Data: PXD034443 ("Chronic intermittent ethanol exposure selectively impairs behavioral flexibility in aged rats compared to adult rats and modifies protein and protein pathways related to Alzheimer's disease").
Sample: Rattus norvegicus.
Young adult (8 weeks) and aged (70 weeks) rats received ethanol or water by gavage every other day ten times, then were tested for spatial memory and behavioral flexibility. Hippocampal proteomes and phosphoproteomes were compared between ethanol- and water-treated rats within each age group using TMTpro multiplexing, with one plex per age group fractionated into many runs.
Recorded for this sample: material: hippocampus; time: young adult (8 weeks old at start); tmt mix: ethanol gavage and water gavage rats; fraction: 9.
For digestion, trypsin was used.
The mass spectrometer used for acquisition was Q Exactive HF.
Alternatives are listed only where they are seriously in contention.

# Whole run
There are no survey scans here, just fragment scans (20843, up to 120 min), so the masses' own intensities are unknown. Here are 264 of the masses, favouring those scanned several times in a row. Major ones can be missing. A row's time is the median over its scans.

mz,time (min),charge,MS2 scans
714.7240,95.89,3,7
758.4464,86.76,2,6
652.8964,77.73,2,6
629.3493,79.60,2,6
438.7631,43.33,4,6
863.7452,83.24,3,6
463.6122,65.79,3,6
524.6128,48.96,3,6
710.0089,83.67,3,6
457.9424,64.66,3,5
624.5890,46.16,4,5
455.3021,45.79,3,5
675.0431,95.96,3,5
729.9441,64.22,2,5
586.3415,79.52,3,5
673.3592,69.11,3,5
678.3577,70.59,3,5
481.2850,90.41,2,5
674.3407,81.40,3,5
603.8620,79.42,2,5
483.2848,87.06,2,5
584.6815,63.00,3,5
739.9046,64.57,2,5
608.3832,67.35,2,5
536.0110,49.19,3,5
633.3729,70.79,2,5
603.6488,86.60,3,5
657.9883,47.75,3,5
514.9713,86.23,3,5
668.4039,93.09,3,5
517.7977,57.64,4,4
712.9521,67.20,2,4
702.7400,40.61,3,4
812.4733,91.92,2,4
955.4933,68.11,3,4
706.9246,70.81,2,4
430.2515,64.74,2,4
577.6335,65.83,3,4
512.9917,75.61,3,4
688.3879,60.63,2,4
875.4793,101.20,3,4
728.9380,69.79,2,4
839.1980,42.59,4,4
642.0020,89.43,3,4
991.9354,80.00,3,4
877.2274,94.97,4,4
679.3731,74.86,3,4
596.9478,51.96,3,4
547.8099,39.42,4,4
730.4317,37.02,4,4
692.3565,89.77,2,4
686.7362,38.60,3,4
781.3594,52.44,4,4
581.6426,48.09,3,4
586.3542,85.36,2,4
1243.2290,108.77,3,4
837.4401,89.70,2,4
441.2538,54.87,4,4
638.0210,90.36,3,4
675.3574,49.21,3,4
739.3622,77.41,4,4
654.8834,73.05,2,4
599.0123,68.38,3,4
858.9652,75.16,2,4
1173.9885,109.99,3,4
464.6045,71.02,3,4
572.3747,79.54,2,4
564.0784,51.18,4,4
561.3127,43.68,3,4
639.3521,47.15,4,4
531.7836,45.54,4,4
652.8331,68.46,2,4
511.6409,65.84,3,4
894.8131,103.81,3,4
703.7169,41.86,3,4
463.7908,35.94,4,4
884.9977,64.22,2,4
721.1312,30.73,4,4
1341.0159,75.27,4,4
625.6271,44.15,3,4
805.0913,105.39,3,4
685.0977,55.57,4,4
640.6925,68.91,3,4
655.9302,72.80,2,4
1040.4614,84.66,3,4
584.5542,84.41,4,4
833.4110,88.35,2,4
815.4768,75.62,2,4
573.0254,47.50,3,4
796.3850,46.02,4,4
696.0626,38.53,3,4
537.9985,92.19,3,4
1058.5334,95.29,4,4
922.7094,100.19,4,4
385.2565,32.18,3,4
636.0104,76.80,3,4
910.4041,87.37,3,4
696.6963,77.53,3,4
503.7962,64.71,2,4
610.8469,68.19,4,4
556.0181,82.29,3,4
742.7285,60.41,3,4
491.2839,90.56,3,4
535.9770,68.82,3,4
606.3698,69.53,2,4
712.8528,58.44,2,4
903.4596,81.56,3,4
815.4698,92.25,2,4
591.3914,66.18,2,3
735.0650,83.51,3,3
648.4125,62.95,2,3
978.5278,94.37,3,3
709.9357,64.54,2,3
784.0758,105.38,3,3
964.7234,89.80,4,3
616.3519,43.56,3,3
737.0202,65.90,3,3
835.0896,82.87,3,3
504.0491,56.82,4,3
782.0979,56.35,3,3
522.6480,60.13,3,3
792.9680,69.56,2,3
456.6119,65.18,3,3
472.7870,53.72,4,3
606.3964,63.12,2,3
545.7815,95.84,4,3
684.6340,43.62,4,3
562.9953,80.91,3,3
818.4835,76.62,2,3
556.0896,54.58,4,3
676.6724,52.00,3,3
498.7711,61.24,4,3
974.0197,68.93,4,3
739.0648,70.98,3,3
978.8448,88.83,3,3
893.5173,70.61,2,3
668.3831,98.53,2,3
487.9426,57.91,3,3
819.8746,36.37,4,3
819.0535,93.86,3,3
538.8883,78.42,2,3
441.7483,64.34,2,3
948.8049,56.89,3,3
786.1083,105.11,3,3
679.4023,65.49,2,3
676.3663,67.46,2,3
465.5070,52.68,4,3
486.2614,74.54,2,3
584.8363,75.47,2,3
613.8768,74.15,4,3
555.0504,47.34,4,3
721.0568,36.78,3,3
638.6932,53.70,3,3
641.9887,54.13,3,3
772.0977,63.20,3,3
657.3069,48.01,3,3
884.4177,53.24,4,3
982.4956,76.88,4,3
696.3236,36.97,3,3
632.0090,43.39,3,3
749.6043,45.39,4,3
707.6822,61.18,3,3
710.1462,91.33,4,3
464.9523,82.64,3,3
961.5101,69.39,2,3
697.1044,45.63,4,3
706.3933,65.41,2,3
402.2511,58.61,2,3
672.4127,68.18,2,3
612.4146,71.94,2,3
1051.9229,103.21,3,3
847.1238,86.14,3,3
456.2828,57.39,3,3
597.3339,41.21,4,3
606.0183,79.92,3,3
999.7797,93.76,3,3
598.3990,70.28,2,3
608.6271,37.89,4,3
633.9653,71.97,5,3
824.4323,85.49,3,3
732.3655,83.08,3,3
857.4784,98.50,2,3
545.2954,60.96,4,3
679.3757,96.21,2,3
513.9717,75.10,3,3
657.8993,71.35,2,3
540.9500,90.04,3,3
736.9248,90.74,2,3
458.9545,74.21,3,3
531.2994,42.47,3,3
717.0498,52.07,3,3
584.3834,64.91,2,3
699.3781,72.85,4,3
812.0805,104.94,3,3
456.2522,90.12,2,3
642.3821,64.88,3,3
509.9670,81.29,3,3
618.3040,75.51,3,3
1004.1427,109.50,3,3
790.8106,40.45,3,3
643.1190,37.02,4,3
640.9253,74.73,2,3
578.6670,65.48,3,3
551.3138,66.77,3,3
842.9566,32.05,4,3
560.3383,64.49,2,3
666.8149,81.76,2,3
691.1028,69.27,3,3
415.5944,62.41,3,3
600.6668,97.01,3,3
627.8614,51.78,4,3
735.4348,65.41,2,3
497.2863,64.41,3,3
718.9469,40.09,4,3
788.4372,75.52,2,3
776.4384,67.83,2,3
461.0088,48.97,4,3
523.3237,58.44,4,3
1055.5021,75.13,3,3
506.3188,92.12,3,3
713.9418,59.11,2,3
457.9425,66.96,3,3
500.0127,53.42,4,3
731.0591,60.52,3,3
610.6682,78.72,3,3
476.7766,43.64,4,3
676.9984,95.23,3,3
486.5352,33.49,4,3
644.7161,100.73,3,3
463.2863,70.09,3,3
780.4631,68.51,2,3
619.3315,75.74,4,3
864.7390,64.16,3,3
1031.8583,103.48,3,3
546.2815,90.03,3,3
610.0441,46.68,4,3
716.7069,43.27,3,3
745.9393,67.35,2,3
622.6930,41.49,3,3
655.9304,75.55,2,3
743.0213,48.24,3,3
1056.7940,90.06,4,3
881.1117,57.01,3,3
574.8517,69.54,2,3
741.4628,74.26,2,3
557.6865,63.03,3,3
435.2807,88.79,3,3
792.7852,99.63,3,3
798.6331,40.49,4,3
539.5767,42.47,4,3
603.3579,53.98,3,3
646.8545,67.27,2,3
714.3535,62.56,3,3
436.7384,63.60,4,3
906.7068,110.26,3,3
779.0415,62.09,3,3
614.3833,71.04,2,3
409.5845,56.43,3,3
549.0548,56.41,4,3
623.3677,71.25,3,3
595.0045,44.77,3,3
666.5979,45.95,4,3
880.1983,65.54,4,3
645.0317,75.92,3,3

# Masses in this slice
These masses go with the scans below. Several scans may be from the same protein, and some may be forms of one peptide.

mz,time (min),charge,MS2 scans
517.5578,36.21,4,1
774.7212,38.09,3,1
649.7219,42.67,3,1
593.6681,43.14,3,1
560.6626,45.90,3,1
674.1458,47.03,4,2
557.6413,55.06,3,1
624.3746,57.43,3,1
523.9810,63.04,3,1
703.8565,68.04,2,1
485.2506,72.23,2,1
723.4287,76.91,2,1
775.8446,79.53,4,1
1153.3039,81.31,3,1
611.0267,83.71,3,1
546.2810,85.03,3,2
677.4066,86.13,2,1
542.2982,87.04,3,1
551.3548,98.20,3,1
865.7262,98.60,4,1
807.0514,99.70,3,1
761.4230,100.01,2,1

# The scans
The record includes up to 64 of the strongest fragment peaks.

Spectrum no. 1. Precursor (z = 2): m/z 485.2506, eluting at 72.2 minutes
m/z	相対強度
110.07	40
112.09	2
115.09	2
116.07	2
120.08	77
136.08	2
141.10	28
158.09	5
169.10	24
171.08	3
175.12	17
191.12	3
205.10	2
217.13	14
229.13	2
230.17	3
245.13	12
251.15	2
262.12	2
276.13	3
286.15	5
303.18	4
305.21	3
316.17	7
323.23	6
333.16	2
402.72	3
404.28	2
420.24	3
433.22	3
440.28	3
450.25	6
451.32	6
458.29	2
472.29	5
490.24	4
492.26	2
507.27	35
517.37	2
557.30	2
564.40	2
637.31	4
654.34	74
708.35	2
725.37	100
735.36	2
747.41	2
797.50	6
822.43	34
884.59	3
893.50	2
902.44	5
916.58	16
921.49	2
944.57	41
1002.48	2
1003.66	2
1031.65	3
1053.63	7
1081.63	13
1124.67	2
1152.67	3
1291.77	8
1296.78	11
Suggested sequence: no reliable match

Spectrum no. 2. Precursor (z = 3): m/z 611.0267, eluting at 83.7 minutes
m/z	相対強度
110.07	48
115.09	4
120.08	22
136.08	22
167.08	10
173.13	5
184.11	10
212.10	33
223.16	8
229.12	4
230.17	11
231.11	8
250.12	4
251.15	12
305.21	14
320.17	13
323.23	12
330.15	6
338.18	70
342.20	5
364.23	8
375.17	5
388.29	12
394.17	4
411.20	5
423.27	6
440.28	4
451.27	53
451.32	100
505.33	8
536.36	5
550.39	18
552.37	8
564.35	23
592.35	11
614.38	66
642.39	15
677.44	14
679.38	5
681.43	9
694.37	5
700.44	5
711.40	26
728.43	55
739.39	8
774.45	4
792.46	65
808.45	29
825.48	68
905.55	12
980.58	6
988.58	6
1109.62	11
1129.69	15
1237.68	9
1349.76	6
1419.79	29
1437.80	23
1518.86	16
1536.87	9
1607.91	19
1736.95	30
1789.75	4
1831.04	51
Suggested sequence: SIHIILDLTPNYK[+304.2071] (prob. 99%)
Protein: Amino acid transporter heavy chain SLC3A2 (Slc3a2, Q794F9)
Interpreted peaks: 451.32 -> y1 | 614.38 -> y2 | 728.43 -> y3 | 825.48 -> y4 | 338.18 -> b3 | 451.27 -> b4 | 564.35 -> b5 | 677.44 -> b6 | 792.46 -> b7 | 905.55 -> b8 | 711.40 -> y3-NH3 | 808.45 -> y4-NH3 | 320.17 -> b3-H2O | 774.45 -> b7-H2O | 988.58 -> b9-H2O | 173.13 -> a2 | 423.27 -> a4 | 536.36 -> a5 | 184.11 -> internal-PN-CO | 212.10 -> internal-PN | 223.16 -> internal-IH-CO | 229.12 -> internal-LD | 251.15 -> internal-IH | 342.20 -> internal-ILD | 364.23 -> internal-IHI | 375.17 -> internal-PNY | 110.07 -> imm. H | 136.08 -> imm. Y | 305.21 -> whole tag

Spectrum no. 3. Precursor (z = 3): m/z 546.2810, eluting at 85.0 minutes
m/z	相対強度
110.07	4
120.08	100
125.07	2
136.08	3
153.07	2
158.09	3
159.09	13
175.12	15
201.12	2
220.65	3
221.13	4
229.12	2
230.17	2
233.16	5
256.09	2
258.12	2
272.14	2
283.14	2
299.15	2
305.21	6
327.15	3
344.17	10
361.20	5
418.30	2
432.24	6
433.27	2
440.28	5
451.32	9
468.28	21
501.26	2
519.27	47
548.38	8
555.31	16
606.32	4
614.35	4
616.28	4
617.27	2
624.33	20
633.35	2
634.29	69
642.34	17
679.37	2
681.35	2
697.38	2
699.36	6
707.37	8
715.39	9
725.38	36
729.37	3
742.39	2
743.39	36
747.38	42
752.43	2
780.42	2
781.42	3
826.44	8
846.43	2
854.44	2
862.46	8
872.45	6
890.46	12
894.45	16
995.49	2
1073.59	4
Suggested sequence: [+304.2071]-YSSTFLDSAWR (prob. 99%)
Protein: Phosphofurin acidic cluster sorting protein 1 (Pacs1, O88588)
Interpreted peaks: 175.12 -> y1 | 361.20 -> y2 | 432.24 -> y3 | 519.27 -> y4 | 634.29 -> y5 | 747.38 -> y6 | 894.45 -> y7 | 995.49 -> y8 | 468.28 -> b1 | 555.31 -> b2 | 642.34 -> b3 | 743.39 -> b4 | 890.46 -> b5 | 158.09 -> y1-NH3 | 344.17 -> y2-NH3 | 501.26 -> y4-H2O | 616.28 -> y5-H2O | 617.27 -> y5-NH3 | 729.37 -> y6-H2O | 624.33 -> b3-H2O | 725.38 -> b4-H2O | 872.45 -> b5-H2O | 440.28 -> a1 | 614.35 -> a3 | 715.39 -> a4 | 862.46 -> a5 | 201.12 -> internal-LD-CO | 229.12 -> internal-LD | 258.12 -> internal-AW | 120.08 -> imm. F | 136.08 -> imm. Y | 159.09 -> imm. W | 305.21 -> whole tag

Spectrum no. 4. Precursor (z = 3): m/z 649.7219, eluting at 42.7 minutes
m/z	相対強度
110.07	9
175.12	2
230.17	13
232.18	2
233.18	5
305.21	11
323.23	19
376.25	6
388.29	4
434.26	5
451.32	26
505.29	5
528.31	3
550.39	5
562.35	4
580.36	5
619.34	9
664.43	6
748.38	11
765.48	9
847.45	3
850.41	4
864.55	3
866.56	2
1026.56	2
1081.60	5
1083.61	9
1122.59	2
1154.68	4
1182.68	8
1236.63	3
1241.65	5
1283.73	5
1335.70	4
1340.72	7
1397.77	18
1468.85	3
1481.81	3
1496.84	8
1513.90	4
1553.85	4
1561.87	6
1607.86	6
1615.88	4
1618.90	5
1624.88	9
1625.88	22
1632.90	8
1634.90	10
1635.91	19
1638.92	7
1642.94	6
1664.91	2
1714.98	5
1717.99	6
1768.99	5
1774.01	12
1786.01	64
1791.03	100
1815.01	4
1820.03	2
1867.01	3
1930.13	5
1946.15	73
Suggested sequence: [+304.2071]-EK[+304.2071]GC[+57.0215]VTNVK[+304.2071] (prob. 99%)
Protein: Cathepsin S (Ctss, Q02765)
Interpreted peaks: 451.32 -> y1 | 550.39 -> y2 | 664.43 -> y3 | 765.48 -> y4 | 864.55 -> y5 | 1081.60 -> y7 | 1513.90 -> y8 | 434.26 -> b1 | 866.56 -> b2 | 1083.61 -> b4 | 1182.68 -> b5 | 1283.73 -> b6 | 1397.77 -> b7 | 1496.84 -> b8 | 1154.68 -> a5 | 1468.85 -> a8 | 305.21 -> whole tag

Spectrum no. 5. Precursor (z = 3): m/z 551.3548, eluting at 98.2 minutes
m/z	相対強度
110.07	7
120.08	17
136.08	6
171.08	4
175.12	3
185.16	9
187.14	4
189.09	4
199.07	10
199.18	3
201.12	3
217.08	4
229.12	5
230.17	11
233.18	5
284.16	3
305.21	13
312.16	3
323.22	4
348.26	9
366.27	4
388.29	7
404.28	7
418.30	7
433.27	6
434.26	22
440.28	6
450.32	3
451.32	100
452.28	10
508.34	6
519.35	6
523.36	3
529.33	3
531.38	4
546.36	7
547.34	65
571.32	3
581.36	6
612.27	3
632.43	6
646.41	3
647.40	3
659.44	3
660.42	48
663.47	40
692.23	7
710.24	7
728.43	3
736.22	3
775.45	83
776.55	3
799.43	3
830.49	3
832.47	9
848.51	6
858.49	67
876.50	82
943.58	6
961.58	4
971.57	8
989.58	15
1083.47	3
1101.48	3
Suggested sequence: [+304.2071]-ELIDTILVK[+304.2071] (prob. 99%)
Protein: RING-type E3 ubiquitin transferase (Birc2, A0A9K3Y7W9)
Interpreted peaks: 451.32 -> y1 | 663.47 -> y3 | 776.55 -> y4 | 434.26 -> b1 | 547.34 -> b2 | 660.42 -> b3 | 775.45 -> b4 | 876.50 -> b5 | 989.58 -> b6 | 529.33 -> b2-H2O | 858.49 -> b5-H2O | 971.57 -> b6-H2O | 519.35 -> a2 | 632.43 -> a3 | 848.51 -> a5 | 961.58 -> a6 | 189.09 -> internal-DT-CO | 199.07 -> internal-DT-H2O | 201.12 -> internal-ID-CO | 217.08 -> internal-DT | 229.12 -> internal-ID | 305.21 -> whole tag

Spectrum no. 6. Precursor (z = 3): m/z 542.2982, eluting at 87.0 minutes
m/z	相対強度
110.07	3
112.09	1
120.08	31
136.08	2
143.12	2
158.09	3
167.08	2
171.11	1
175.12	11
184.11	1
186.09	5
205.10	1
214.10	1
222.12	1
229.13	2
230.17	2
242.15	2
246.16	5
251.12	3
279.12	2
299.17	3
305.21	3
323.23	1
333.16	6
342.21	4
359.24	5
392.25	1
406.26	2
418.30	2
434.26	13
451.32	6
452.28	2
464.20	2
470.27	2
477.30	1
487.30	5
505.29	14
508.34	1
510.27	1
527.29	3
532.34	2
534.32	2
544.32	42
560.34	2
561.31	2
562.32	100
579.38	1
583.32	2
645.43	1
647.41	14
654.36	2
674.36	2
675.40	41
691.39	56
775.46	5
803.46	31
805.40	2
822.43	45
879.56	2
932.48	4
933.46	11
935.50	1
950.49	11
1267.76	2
Suggested sequence: [+304.2071]-EAGLQMFGQLAR (prob. 99%)
Protein: Ubiquitin conjugation factor E4 A (Ube4a, Q6P7A2)
Interpreted peaks: 175.12 -> y1 | 246.16 -> y2 | 359.24 -> y3 | 487.30 -> y4 | 544.32 -> y5 | 691.39 -> y6 | 822.43 -> y7 | 950.49 -> y8 | 434.26 -> b1 | 505.29 -> b2 | 562.32 -> b3 | 675.40 -> b4 | 803.46 -> b5 | 158.09 -> y1-NH3 | 229.13 -> y2-NH3 | 342.21 -> y3-NH3 | 470.27 -> y4-NH3 | 527.29 -> y5-NH3 | 674.36 -> y6-NH3 | 805.40 -> y7-NH3 | 933.46 -> y8-NH3 | 406.26 -> a1 | 477.30 -> a2 | 534.32 -> a3 | 647.41 -> a4 | 775.46 -> a5 | 143.12 -> internal-GL-CO | 171.11 -> internal-GL | 186.09 -> internal-GQ | 205.10 -> internal-FG | 242.15 -> internal-LQ | 251.12 -> internal-MF-CO | 279.12 -> internal-MF | 299.17 -> internal-GLQ | 333.16 -> internal-FGQ | 464.20 -> internal-QMFG | 112.09 -> imm. R-NH3 | 120.08 -> imm. F | 305.21 -> whole tag

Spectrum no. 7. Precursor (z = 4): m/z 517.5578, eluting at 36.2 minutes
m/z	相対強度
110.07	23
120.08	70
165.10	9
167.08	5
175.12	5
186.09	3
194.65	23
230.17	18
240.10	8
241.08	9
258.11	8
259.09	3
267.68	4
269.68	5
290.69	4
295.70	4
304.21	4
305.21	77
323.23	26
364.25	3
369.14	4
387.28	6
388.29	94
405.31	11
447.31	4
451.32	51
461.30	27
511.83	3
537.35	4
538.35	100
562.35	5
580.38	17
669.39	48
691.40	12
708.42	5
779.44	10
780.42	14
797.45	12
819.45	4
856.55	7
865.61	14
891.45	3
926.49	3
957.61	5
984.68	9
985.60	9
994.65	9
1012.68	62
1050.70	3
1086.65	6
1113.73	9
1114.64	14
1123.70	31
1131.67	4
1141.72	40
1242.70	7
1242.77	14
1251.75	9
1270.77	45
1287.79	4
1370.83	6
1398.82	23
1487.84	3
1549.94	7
Suggested sequence: FK[+304.2071]K[+304.2071]EEQMSK[+304.2071] (prob. 99%)
Protein: Acyl-coenzyme A thioesterase THEM4 (Them4, Q566R0)
Interpreted peaks: 451.32 -> y1 | 538.35 -> y2 | 269.68 -> y2++ | 669.39 -> y3 | 797.45 -> y4 | 926.49 -> y5 | 1487.84 -> y7 | 580.38 -> b2 | 290.69 -> b2++ | 1012.68 -> b3 | 1141.72 -> b4 | 1270.77 -> b5 | 1398.82 -> b6 | 779.44 -> y4-H2O | 780.42 -> y4-NH3 | 984.68 -> a3 | 1113.73 -> a4 | 1242.77 -> a5 | 1370.83 -> a6 | 240.10 -> internal-EQ-H2O | 241.08 -> internal-EE-H2O | 258.11 -> internal-EQ | 259.09 -> internal-EE | 562.35 -> internal-K[+304.2071]E | 691.40 -> internal-K[+304.2071]EE | 819.45 -> internal-K[+304.2071]EEQ | 865.61 -> internal-K[+304.2071]K[+304.2071] | 994.65 -> internal-K[+304.2071]K[+304.2071]E | 1123.70 -> internal-K[+304.2071]K[+304.2071]EE | 120.08 -> imm. F | 305.21 -> whole tag

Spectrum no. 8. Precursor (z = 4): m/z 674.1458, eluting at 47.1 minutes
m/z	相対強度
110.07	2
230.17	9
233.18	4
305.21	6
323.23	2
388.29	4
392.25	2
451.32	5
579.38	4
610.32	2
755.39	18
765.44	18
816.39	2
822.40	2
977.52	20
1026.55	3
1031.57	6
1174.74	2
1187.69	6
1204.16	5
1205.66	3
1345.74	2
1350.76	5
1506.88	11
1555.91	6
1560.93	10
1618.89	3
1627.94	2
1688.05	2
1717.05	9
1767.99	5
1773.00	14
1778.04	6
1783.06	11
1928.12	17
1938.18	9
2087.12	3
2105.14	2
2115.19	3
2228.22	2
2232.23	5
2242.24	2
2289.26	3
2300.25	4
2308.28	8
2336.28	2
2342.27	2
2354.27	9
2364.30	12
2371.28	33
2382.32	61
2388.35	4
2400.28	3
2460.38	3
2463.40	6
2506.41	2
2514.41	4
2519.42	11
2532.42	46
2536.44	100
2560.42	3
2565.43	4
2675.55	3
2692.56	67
Suggested sequence: [+304.2071]-STFDK[+304.2071]PK[+304.2071]PDGEQK[+304.2071] (prob. 90%)
Protein: Neurabin-1 (Ppp1r9a, O35867)
Interpreted peaks: 451.32 -> y1 | 579.38 -> y2 | 765.44 -> y4 | 977.52 -> y6 | 1506.88 -> y8 | 392.25 -> b1 | 755.39 -> b4 | 1187.69 -> b5 | 1717.05 -> b7 | 2115.19 -> b11 | 305.21 -> whole tag

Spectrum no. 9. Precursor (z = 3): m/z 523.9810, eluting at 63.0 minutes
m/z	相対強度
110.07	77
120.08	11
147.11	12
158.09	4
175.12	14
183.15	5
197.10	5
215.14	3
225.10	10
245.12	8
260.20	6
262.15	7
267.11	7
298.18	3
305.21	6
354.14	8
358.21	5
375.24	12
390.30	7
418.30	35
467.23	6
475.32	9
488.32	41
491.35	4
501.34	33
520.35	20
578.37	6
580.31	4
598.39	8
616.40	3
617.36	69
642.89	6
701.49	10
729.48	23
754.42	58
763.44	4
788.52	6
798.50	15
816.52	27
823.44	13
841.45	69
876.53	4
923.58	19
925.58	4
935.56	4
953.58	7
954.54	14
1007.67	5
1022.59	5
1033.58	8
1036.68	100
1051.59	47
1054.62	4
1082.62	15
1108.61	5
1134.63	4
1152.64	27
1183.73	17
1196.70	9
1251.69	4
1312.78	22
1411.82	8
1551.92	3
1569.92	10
Suggested sequence: [+304.2071]-LTPLSHEIISR (prob. 99%)
Protein: Eukaryotic translation initiation factor 2 subunit 3, Y-linked (Eif2s3y, C9WPN6)
Interpreted peaks: 175.12 -> y1 | 262.15 -> y2 | 375.24 -> y3 | 488.32 -> y4 | 617.36 -> y5 | 754.42 -> y6 | 841.45 -> y7 | 954.54 -> y8 | 1051.59 -> y9 | 1152.64 -> y10 | 418.30 -> b1 | 616.40 -> b3 | 729.48 -> b4 | 816.52 -> b5 | 953.58 -> b6 | 1082.62 -> b7 | 158.09 -> y1-NH3 | 245.12 -> y2-NH3 | 358.21 -> y3-NH3 | 823.44 -> y7-H2O | 1033.58 -> y9-H2O | 1134.63 -> y10-H2O | 501.34 -> b2-H2O | 598.39 -> b3-H2O | 798.50 -> b5-H2O | 935.56 -> b6-H2O | 390.30 -> a1 | 491.35 -> a2 | 701.49 -> a4 | 788.52 -> a5 | 925.58 -> a6 | 1054.62 -> a7 | 1569.92 -> precursor | 197.10 -> internal-SH-CO | 225.10 -> internal-SH | 267.11 -> internal-HE | 298.18 -> internal-PLS | 354.14 -> internal-SHE | 467.23 -> internal-LSHE | 110.07 -> imm. H | 305.21 -> whole tag

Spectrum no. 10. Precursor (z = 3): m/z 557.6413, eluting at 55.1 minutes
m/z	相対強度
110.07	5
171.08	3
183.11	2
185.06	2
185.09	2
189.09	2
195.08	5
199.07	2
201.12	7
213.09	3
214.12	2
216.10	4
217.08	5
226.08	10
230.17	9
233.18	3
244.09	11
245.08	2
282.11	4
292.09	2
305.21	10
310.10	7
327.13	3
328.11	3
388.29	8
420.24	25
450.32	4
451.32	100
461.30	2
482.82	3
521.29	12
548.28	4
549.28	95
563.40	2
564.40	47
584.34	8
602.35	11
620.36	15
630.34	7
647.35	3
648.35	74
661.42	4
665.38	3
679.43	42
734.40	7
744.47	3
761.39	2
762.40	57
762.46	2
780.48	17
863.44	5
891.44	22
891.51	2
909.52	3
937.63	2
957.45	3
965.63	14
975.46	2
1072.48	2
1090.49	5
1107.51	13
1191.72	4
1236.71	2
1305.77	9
Suggested sequence: [+304.2071]-DEVNETDLK[+304.2071] (prob. 99%)
Protein: Amino acid transporter heavy chain SLC3A2 (Slc3a2, Q794F9)
Interpreted peaks: 451.32 -> y1 | 564.40 -> y2 | 679.43 -> y3 | 780.48 -> y4 | 909.52 -> y5 | 420.24 -> b1 | 549.28 -> b2 | 648.35 -> b3 | 762.40 -> b4 | 891.44 -> b5 | 1107.51 -> b7 | 661.42 -> y3-H2O | 762.46 -> y4-H2O | 891.51 -> y5-H2O | 630.34 -> b3-H2O | 975.46 -> b6-NH3 | 1090.49 -> b7-NH3 | 521.29 -> a2 | 620.36 -> a3 | 734.40 -> a4 | 863.44 -> a5 | 189.09 -> internal-TD-CO | 199.07 -> internal-TD-H2O | 214.12 -> internal-VN | 216.10 -> internal-NE-CO | 217.08 -> internal-TD | 226.08 -> internal-NE-H2O | 244.09 -> internal-NE | 305.21 -> whole tag

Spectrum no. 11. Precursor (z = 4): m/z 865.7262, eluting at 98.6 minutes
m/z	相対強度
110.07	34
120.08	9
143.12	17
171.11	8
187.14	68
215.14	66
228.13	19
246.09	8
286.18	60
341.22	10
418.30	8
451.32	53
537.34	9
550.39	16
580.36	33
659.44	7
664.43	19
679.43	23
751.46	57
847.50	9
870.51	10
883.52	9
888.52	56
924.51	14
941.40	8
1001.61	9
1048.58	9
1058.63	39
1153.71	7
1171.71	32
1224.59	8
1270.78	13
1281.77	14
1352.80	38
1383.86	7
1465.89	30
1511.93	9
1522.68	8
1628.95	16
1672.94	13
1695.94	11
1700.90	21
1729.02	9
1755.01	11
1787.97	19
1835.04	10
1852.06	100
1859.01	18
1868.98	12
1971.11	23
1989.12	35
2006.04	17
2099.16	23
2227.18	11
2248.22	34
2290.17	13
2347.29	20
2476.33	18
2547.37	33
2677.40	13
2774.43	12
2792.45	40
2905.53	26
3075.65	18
Suggested sequence: TLAVGLINMAEVMQHPNEGALVLGLHSNVK[+304.2071] (prob. 99%)
Protein: Phosphofurin acidic cluster sorting protein 1 (Pacs1, O88588)
Interpreted peaks: 451.32 -> y1 | 550.39 -> y2 | 664.43 -> y3 | 751.46 -> y4 | 888.52 -> y5 | 1001.61 -> y6 | 1058.63 -> y7 | 1171.71 -> y8 | 1270.78 -> y9 | 1383.86 -> y10 | 1511.93 -> y12 | 1755.01 -> y14 | 1852.06 -> y15 | 1989.12 -> y16 | 2248.22 -> y18 | 2347.29 -> y19 | 2476.33 -> y20 | 2547.37 -> y21 | 2792.45 -> y23 | 2905.53 -> y24 | 3075.65 -> y26 | 215.14 -> b2 | 286.18 -> b3 | 870.51 -> y5-H2O | 1153.71 -> y8-H2O | 1835.04 -> y15-NH3 | 1971.11 -> y16-H2O | 2099.16 -> y17-H2O | 2774.43 -> y23-H2O | 537.34 -> b6-H2O | 187.14 -> a2 | 143.12 -> internal-AV-CO | 171.11 -> internal-AV | 228.13 -> internal-IN | 246.09 -> internal-NM | 341.22 -> internal-LIN | 110.07 -> imm. H

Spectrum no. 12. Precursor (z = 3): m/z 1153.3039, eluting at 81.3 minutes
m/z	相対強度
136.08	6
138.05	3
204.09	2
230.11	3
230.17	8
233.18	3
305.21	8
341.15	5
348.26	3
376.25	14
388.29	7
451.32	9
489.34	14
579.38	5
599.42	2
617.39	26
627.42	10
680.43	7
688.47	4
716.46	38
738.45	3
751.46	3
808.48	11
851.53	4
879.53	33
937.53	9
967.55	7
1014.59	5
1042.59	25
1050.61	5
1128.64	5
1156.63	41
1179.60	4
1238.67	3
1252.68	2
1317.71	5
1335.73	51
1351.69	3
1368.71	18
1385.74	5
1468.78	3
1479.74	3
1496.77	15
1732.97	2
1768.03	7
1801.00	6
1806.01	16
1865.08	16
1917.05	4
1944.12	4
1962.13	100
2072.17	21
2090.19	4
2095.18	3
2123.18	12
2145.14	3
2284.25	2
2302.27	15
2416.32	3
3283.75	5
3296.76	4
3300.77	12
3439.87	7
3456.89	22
Suggested sequence: [+304.2071]-AIQVYYNPDQPPK[+304.2071]PGMIEGATQK[+304.2071] (prob. 99%)
Protein: Fibrinogen gamma chain (Fgg, P02680)
Interpreted peaks: 451.32 -> y1 | 579.38 -> y2 | 680.43 -> y3 | 751.46 -> y4 | 808.48 -> y5 | 937.53 -> y6 | 1050.61 -> y7 | 1238.67 -> y9 | 1335.73 -> y10 | 1768.03 -> y11 | 1865.08 -> y12 | 1962.13 -> y13 | 2090.19 -> y14 | 2302.27 -> y16 | 2416.32 -> y17 | 376.25 -> b1 | 489.34 -> b2 | 617.39 -> b3 | 716.46 -> b4 | 879.53 -> b5 | 1042.59 -> b6 | 1156.63 -> b7 | 1368.71 -> b9 | 1496.77 -> b10 | 2123.18 -> b13 | 1317.71 -> y10-H2O | 1944.12 -> y13-H2O | 2072.17 -> y14-H2O | 2284.25 -> y16-H2O | 1351.69 -> b9-NH3 | 1479.74 -> b10-NH3 | 1252.68 -> b17-NH3++ | 348.26 -> a1 | 688.47 -> a4 | 851.53 -> a5 | 1014.59 -> a6 | 1128.64 -> a7 | 1468.78 -> a10 | 2095.18 -> a13 | 230.11 -> internal-TQ | 341.15 -> internal-PDQ | 627.42 -> internal-PPK[+304.2071] | 967.55 -> internal-PDQPPK[+304.2071] | 136.08 -> imm. Y | 305.21 -> whole tag

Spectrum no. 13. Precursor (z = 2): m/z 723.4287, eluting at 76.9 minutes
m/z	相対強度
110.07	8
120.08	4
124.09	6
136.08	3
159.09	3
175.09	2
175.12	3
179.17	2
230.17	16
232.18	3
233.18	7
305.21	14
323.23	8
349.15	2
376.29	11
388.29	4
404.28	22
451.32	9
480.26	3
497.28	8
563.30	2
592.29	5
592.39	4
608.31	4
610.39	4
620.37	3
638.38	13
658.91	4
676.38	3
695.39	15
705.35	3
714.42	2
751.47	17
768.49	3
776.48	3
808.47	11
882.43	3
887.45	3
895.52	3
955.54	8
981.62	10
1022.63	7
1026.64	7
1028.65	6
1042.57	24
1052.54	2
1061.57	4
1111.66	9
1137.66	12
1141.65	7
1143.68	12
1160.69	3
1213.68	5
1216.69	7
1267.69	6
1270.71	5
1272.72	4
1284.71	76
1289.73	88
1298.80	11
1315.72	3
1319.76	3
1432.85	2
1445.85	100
Suggested sequence: [+304.2071]-VSFLK[+304.2071]DE (prob. 98%)
Protein: Syntaxin binding protein 3 (Stxbp3, Q99PV2)
Interpreted peaks: 695.39 -> y3 | 808.47 -> y4 | 955.54 -> y5 | 1042.57 -> y6 | 404.28 -> b1 | 638.38 -> b3 | 751.47 -> b4 | 592.39 -> b5++ | 1298.80 -> b6 | 620.37 -> b3-H2O | 376.29 -> a1 | 610.39 -> a3 | 714.42 -> precursor-H2O++ | 1445.85 -> precursor | 120.08 -> imm. F | 305.21 -> whole tag

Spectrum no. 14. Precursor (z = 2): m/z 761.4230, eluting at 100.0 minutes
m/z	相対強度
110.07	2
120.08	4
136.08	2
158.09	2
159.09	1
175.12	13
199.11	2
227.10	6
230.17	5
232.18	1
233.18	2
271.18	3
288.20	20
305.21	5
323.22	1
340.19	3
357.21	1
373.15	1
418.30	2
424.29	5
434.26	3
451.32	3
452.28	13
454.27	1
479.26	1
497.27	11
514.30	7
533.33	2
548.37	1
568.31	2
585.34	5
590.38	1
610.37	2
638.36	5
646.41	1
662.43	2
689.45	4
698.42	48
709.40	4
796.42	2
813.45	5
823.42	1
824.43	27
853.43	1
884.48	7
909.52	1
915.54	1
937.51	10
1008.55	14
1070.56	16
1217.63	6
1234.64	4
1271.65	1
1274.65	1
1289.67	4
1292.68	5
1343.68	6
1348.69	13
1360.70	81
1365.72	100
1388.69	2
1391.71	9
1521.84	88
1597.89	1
Suggested sequence: [+304.2071]-FWADLAPELR (prob. 99%)
Protein: UDP-N-acetylhexosamine pyrophosphorylase-like protein 1 (Uap1l1, B5DEH4)
Interpreted peaks: 175.12 -> y1 | 288.20 -> y2 | 514.30 -> y4 | 585.34 -> y5 | 698.42 -> y6 | 813.45 -> y7 | 884.48 -> y8 | 1070.56 -> y9 | 452.28 -> b1 | 638.36 -> b2 | 709.40 -> b3 | 824.43 -> b4 | 937.51 -> b5 | 1008.55 -> b6 | 1234.64 -> b8 | 158.09 -> y1-NH3 | 271.18 -> y2-NH3 | 497.27 -> y4-NH3 | 568.31 -> y5-NH3 | 796.42 -> y7-NH3 | 424.29 -> a1 | 610.37 -> a2 | 909.52 -> a5 | 1521.84 -> precursor | 340.19 -> internal-PEL | 373.15 -> internal-WAD | 120.08 -> imm. F | 159.09 -> imm. W | 305.21 -> whole tag

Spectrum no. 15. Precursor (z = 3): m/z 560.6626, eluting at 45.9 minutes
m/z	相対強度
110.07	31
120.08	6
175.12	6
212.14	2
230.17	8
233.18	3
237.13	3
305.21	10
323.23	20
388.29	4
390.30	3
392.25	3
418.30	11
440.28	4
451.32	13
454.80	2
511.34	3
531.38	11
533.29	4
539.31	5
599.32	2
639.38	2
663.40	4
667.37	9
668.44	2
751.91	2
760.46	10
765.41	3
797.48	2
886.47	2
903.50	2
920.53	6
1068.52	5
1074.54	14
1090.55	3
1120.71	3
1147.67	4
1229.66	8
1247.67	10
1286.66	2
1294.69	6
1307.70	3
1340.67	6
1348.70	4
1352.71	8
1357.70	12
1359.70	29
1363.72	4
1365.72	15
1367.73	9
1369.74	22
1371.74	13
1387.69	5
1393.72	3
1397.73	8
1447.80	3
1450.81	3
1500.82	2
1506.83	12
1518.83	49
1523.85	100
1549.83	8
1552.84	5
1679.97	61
Suggested sequence: [+304.2071]-SFQPRPPDK[+304.2071] (prob. 90%)
Protein: Cytochrome c oxidase assembly protein COX19 (RGD1305631_predicted, A6K1W4)
Interpreted peaks: 451.32 -> y1 | 663.40 -> y3 | 760.46 -> y4 | 392.25 -> b1 | 539.31 -> b2 | 667.37 -> b3 | 920.53 -> b5 | 1229.66 -> b8 | 903.50 -> b5-NH3 | 639.38 -> a3 | 1679.97 -> precursor | 120.08 -> imm. F | 305.21 -> whole tag

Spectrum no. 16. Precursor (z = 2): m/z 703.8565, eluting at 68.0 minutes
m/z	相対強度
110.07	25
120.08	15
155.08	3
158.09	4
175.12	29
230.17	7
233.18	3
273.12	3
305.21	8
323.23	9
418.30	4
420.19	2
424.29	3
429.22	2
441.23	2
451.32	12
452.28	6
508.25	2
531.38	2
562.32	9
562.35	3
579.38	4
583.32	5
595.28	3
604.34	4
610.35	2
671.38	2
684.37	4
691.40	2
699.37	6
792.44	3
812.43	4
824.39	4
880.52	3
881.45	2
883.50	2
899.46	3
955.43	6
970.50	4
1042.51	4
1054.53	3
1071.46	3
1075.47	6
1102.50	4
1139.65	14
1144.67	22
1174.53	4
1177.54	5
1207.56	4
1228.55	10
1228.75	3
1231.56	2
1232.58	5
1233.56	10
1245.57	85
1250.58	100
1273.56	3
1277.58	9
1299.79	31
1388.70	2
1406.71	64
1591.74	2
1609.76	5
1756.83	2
Suggested sequence: [+304.2071]-FMTQSAFDR (prob. 99%)
Protein: Protein TANC1 (Tanc1, Q6F6B3)
Interpreted peaks: 175.12 -> y1 | 508.25 -> y4 | 595.28 -> y5 | 824.39 -> y7 | 955.43 -> y8 | 452.28 -> b1 | 583.32 -> b2 | 684.37 -> b3 | 812.43 -> b4 | 899.46 -> b5 | 970.50 -> b6 | 158.09 -> y1-NH3 | 273.12 -> y2-NH3 | 420.19 -> y3-NH3 | 881.45 -> b5-H2O | 424.29 -> a1 | 1406.71 -> precursor | 120.08 -> imm. F | 305.21 -> whole tag

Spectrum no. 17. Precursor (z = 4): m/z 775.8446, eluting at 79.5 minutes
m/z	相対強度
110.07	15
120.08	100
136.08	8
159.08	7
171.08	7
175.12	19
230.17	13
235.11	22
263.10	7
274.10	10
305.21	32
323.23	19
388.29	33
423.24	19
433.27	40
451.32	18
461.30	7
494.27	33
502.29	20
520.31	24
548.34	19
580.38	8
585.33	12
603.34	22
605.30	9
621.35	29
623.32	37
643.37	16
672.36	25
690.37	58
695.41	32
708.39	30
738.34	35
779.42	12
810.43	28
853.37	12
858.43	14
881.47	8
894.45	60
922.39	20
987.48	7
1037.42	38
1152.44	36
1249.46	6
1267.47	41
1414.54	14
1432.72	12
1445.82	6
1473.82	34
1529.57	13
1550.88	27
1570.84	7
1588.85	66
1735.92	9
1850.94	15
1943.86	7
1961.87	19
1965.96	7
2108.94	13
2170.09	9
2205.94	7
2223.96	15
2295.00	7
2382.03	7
Suggested sequence: [+304.2071]-QSTSADFK[+304.2071]DFDDDS[+79.9663]DDEATFR (prob. 99%)
Protein: Poly(A) binding protein, cytoplasmic 1-like 2A (Pabpc1l2b, A0A8I5ZSJ2)
Interpreted peaks: 175.12 -> y1 | 423.24 -> y3 | 494.27 -> y4 | 623.32 -> y5 | 738.34 -> y6 | 853.37 -> y7 | 433.27 -> b1 | 520.31 -> b2 | 621.35 -> b3 | 708.39 -> b4 | 779.42 -> b5 | 894.45 -> b6 | 1473.82 -> b8 | 1588.85 -> b9 | 1735.92 -> b10 | 1850.94 -> b11 | 1965.96 -> b12 | 605.30 -> y5-H2O | 922.39 -> y8-H3PO4 | 1037.42 -> y9-H3PO4 | 1152.44 -> y10-H3PO4 | 1267.47 -> y11-H3PO4 | 1414.54 -> y12-H3PO4 | 1529.57 -> y13-H3PO4 | 1961.87 -> y14-H3PO4 | 2108.94 -> y15-H3PO4 | 2223.96 -> y16-H3PO4 | 2295.00 -> y17-H3PO4 | 2382.03 -> y18-H3PO4 | 502.29 -> b2-H2O | 603.34 -> b3-H2O | 690.37 -> b4-H2O | 1570.84 -> b9-H2O | 1445.82 -> a8 | 159.08 -> internal-SA | 235.11 -> internal-DF-CO | 263.10 -> internal-DF | 274.10 -> internal-SAD | 548.34 -> internal-K[+304.2071]D | 580.38 -> internal-FK[+304.2071] | 695.41 -> internal-DFK[+304.2071] | 810.43 -> internal-DFK[+304.2071]D | 120.08 -> imm. F | 305.21 -> whole tag

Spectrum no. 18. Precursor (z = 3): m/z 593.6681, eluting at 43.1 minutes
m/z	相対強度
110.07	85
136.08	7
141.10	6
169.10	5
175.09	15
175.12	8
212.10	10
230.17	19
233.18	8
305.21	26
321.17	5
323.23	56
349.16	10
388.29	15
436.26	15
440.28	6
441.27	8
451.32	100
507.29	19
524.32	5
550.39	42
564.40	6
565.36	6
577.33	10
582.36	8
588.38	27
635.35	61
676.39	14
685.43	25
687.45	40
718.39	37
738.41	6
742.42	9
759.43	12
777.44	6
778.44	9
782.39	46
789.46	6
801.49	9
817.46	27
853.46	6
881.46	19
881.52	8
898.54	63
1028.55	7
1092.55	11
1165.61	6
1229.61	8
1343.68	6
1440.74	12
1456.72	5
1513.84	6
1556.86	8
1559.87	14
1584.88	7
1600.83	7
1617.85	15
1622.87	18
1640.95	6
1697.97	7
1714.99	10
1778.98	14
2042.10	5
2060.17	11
Suggested sequence: [+304.2071]-MAQM[+15.9949]VPNHVK[+304.2071] (prob. 99%)
Protein: Epoxide hydrolase 1 (Ephx1, P07687)
Interpreted peaks: 451.32 -> y1 | 550.39 -> y2 | 687.45 -> y3 | 801.49 -> y4 | 898.54 -> y5 | 436.26 -> b1 | 507.29 -> b2 | 635.35 -> b3 | 782.39 -> b4 | 881.46 -> b5 | 1092.55 -> b7 | 1229.61 -> b8 | 881.52 -> y5-NH3 | 441.27 -> y5-NH3++ | 718.39 -> b4-CH4SO | 817.46 -> b5-CH4SO | 1028.55 -> b7-CH4SO | 1165.61 -> b8-CH4SO | 853.46 -> a5 | 1778.98 -> precursor | 212.10 -> internal-PN | 349.16 -> internal-PNH | 110.07 -> imm. H | 305.21 -> whole tag

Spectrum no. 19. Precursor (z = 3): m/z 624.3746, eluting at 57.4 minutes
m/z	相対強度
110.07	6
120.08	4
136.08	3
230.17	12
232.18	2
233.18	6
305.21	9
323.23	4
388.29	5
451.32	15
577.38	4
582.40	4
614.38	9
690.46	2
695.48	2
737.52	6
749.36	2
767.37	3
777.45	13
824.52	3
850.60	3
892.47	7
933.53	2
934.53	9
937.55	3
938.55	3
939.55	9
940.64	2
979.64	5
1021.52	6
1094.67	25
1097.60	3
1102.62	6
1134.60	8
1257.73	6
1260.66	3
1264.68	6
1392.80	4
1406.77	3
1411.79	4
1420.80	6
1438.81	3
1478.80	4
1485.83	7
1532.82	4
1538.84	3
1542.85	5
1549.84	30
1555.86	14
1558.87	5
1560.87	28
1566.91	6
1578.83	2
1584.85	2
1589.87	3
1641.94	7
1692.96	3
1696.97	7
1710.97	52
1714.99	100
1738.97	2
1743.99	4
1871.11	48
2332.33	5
Suggested sequence: [+304.2071]-K[+304.2071]LEDYYK[+304.2071] (prob. 99%)
Protein: Syntaxin binding protein 3 (Stxbp3, Q99PV2)
Interpreted peaks: 451.32 -> y1 | 614.38 -> y2 | 777.45 -> y3 | 892.47 -> y4 | 1021.52 -> y5 | 1134.60 -> y6 | 737.52 -> b1 | 850.60 -> b2 | 979.64 -> b3 | 1094.67 -> b4 | 1257.73 -> b5 | 1420.80 -> b6 | 1392.80 -> a6 | 1871.11 -> precursor | 136.08 -> imm. Y | 305.21 -> whole tag

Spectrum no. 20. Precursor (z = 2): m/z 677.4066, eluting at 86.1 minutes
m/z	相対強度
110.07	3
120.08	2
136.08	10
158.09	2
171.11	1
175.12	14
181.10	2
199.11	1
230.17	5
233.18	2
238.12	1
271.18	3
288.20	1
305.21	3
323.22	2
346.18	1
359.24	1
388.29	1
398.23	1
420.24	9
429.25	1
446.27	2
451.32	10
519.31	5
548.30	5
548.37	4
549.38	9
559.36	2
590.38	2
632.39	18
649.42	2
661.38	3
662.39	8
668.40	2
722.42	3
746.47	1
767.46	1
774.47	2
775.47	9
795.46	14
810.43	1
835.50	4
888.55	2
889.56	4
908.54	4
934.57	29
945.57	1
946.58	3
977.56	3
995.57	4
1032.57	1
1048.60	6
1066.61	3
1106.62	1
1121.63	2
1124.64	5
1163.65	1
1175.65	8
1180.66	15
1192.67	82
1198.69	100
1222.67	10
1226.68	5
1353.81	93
Suggested sequence: [+304.2071]-DVLYLSAIR (prob. 99%)
Protein: Ceramide transfer protein (Cert1, D4ACN6)
Interpreted peaks: 175.12 -> y1 | 288.20 -> y2 | 359.24 -> y3 | 446.27 -> y4 | 559.36 -> y5 | 722.42 -> y6 | 835.50 -> y7 | 934.57 -> y8 | 420.24 -> b1 | 519.31 -> b2 | 632.39 -> b3 | 795.46 -> b4 | 908.54 -> b5 | 995.57 -> b6 | 1066.61 -> b7 | 158.09 -> y1-NH3 | 271.18 -> y2-NH3 | 429.25 -> y4-NH3 | 977.56 -> b6-H2O | 1048.60 -> b7-H2O | 767.46 -> a4 | 668.40 -> precursor-H2O++ | 1353.81 -> precursor | 136.08 -> imm. Y | 305.21 -> whole tag

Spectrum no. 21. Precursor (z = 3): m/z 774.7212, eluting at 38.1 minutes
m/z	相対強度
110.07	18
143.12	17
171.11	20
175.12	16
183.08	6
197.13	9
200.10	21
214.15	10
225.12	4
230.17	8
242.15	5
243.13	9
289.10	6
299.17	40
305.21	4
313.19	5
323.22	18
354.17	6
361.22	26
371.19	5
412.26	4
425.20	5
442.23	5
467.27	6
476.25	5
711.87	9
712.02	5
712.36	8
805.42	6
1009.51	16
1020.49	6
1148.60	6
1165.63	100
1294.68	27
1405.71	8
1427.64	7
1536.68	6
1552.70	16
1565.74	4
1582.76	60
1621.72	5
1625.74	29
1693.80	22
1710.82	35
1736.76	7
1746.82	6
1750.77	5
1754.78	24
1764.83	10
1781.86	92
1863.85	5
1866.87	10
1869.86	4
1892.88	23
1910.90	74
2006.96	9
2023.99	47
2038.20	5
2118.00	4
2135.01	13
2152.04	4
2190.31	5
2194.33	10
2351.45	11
Suggested sequence: VAQLEAQC[+57.0215]QEPC[+57.0215]K[+304.2071]DSVR (prob. 99%)
Protein: Fibrinogen gamma chain (Fgg, P02680)
Interpreted peaks: 175.12 -> y1 | 361.22 -> y3 | 476.25 -> y4 | 1165.63 -> y7 | 1294.68 -> y8 | 711.87 -> y9++ | 1582.76 -> y10 | 1710.82 -> y11 | 1781.86 -> y12 | 1910.90 -> y13 | 2023.99 -> y14 | 2152.04 -> y15 | 171.11 -> b2 | 299.17 -> b3 | 412.26 -> b4 | 1148.60 -> y7-NH3 | 1405.71 -> y9-NH3 | 1565.74 -> y10-NH3 | 1693.80 -> y11-NH3 | 1764.83 -> y12-NH3 | 1892.88 -> y13-H2O | 2006.96 -> y14-NH3 | 2135.01 -> y15-NH3 | 143.12 -> a2 | 200.10 -> internal-AQ | 214.15 -> internal-QL-CO | 225.12 -> internal-LE-H2O | 242.15 -> internal-QL | 243.13 -> internal-LE | 289.10 -> internal-QC[+57.0215] | 313.19 -> internal-AQL | 371.19 -> internal-QLE | 442.23 -> internal-AQLE | 805.42 -> internal-PC[+57.0215]K[+304.2071]D | 305.21 -> whole tag

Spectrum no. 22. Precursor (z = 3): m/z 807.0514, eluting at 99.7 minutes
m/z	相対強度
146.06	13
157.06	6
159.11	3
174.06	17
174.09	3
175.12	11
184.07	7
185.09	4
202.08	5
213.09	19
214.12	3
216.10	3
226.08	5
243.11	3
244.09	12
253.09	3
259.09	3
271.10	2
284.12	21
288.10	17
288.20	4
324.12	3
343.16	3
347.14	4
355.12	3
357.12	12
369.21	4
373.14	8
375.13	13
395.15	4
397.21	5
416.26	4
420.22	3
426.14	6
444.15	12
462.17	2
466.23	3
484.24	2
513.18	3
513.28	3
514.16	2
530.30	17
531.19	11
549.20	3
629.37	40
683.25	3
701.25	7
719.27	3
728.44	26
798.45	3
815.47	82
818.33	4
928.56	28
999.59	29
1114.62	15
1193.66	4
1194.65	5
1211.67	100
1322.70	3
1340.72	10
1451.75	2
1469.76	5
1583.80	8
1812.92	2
Suggested sequence: [+42.0106]-MNSSSSTVNEEPDALSVVNQLR (prob. 99%)
Protein: Armadillo repeat-containing protein 1 (Armc1, A0A9K3Y717)
Interpreted peaks: 175.12 -> y1 | 288.20 -> y2 | 416.26 -> y3 | 530.30 -> y4 | 629.37 -> y5 | 728.44 -> y6 | 815.47 -> y7 | 928.56 -> y8 | 999.59 -> y9 | 1114.62 -> y10 | 1211.67 -> y11 | 1340.72 -> y12 | 1469.76 -> y13 | 1583.80 -> y14 | 174.06 -> b1 | 288.10 -> b2 | 375.13 -> b3 | 462.17 -> b4 | 549.20 -> b5 | 513.28 -> y4-NH3 | 798.45 -> y7-NH3 | 1193.66 -> y11-H2O | 1194.65 -> y11-NH3 | 1322.70 -> y12-H2O | 1451.75 -> y13-H2O | 357.12 -> b3-H2O | 444.15 -> b4-H2O | 531.19 -> b5-H2O | 719.27 -> b7-H2O | 818.33 -> b8-H2O | 146.06 -> a1 | 347.14 -> a3 | 174.09 -> internal-NS-CO | 184.07 -> internal-NS-H2O | 185.09 -> internal-PD-CO | 202.08 -> internal-NS | 213.09 -> internal-PD | 214.12 -> internal-VN | 216.10 -> internal-NE-CO | 226.08 -> internal-NE-H2O | 243.11 -> internal-NQ | 244.09 -> internal-NE | 259.09 -> internal-EE | 284.12 -> internal-PDA | 343.16 -> internal-VNE | 355.12 -> internal-NEE-H2O | 373.14 -> internal-NEE | 397.21 -> internal-PDAL | 484.24 -> internal-PDALS

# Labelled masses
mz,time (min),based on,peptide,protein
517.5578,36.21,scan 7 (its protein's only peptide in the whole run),FK[+304.2071]K[+304.2071]EEQMSK[+304.2071],Them4 (rests on one peptide)
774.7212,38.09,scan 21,VAQLEAQC[+57.0215]QEPC[+57.0215]K[+304.2071]DSVR,Fgg
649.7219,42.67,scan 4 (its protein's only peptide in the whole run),[+304.2071]-EK[+304.2071]GC[+57.0215]VTNVK[+304.2071],Ctss (rests on one peptide)
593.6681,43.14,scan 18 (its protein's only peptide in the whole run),[+304.2071]-MAQM[+15.9949]VPNHVK[+304.2071],Ephx1 (rests on one peptide)
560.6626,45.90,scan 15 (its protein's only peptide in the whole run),[+304.2071]-SFQPRPPDK[+304.2071],Cytochrome c oxidase assembly protein COX19 (A6K1W4) (rests on one peptide)
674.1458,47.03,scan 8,[+304.2071]-STFDK[+304.2071]PK[+304.2071]PDGEQK[+304.2071],Ppp1r9a
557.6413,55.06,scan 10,[+304.2071]-DEVNETDLK[+304.2071],Slc3a2
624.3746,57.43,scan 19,[+304.2071]-K[+304.2071]LEDYYK[+304.2071],Stxbp3
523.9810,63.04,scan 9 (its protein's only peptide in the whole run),[+304.2071]-LTPLSHEIISR,Eif2s3y (rests on one peptide)
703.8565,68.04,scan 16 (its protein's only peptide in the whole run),[+304.2071]-FMTQSAFDR,Tanc1 (rests on one peptide)
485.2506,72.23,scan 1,no label,-
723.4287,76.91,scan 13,[+304.2071]-VSFLK[+304.2071]DE,Stxbp3
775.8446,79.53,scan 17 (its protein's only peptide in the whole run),[+304.2071]-QSTSADFK[+304.2071]DFDDDS[+79.9663]DDEATFR,Pabpc1l2b (rests on one peptide)
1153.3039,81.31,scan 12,[+304.2071]-AIQVYYNPDQPPK[+304.2071]PGMIEGATQK[+304.2071],Fgg
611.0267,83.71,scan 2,SIHIILDLTPNYK[+304.2071],Slc3a2
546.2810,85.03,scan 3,[+304.2071]-YSSTFLDSAWR,Pacs1
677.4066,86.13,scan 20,[+304.2071]-DVLYLSAIR,Cert1
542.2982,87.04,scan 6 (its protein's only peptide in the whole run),[+304.2071]-EAGLQMFGQLAR,Ube4a (rests on one peptide)
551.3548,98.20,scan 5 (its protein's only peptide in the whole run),[+304.2071]-ELIDTILVK[+304.2071],Birc2 (rests on one peptide)
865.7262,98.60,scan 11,TLAVGLINMAEVMQHPNEGALVLGLHSNVK[+304.2071],Pacs1
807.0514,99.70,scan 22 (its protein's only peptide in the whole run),[+42.0106]-MNSSSSTVNEEPDALSVVNQLR,Armc1 (rests on one peptide)
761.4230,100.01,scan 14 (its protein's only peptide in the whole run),[+304.2071]-FWADLAPELR,Uap1l1 (rests on one peptide)

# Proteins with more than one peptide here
- Scans 2 and 10: 2 peptides of Amino acid transporter heavy chain SLC3A2 (Slc3a2, Q794F9). These scans cover residues 163-171 and 194-206 of its 527 residues.
- Scans 3 and 11: 2 peptides of Phosphofurin acidic cluster sorting protein 1 (Pacs1, O88588). These scans cover residues 208-237 and 678-688 of its 961 residues.
- Scans 12 and 21: 2 peptides of Fibrinogen gamma chain (Fgg, P02680). These scans cover residues 89-111 and 154-170 of its 445 residues.
- Scans 13 and 19: 2 peptides of Syntaxin binding protein 3 (Stxbp3, Q99PV2). These scans cover residues 214-220 and 587-593 of its 593 residues.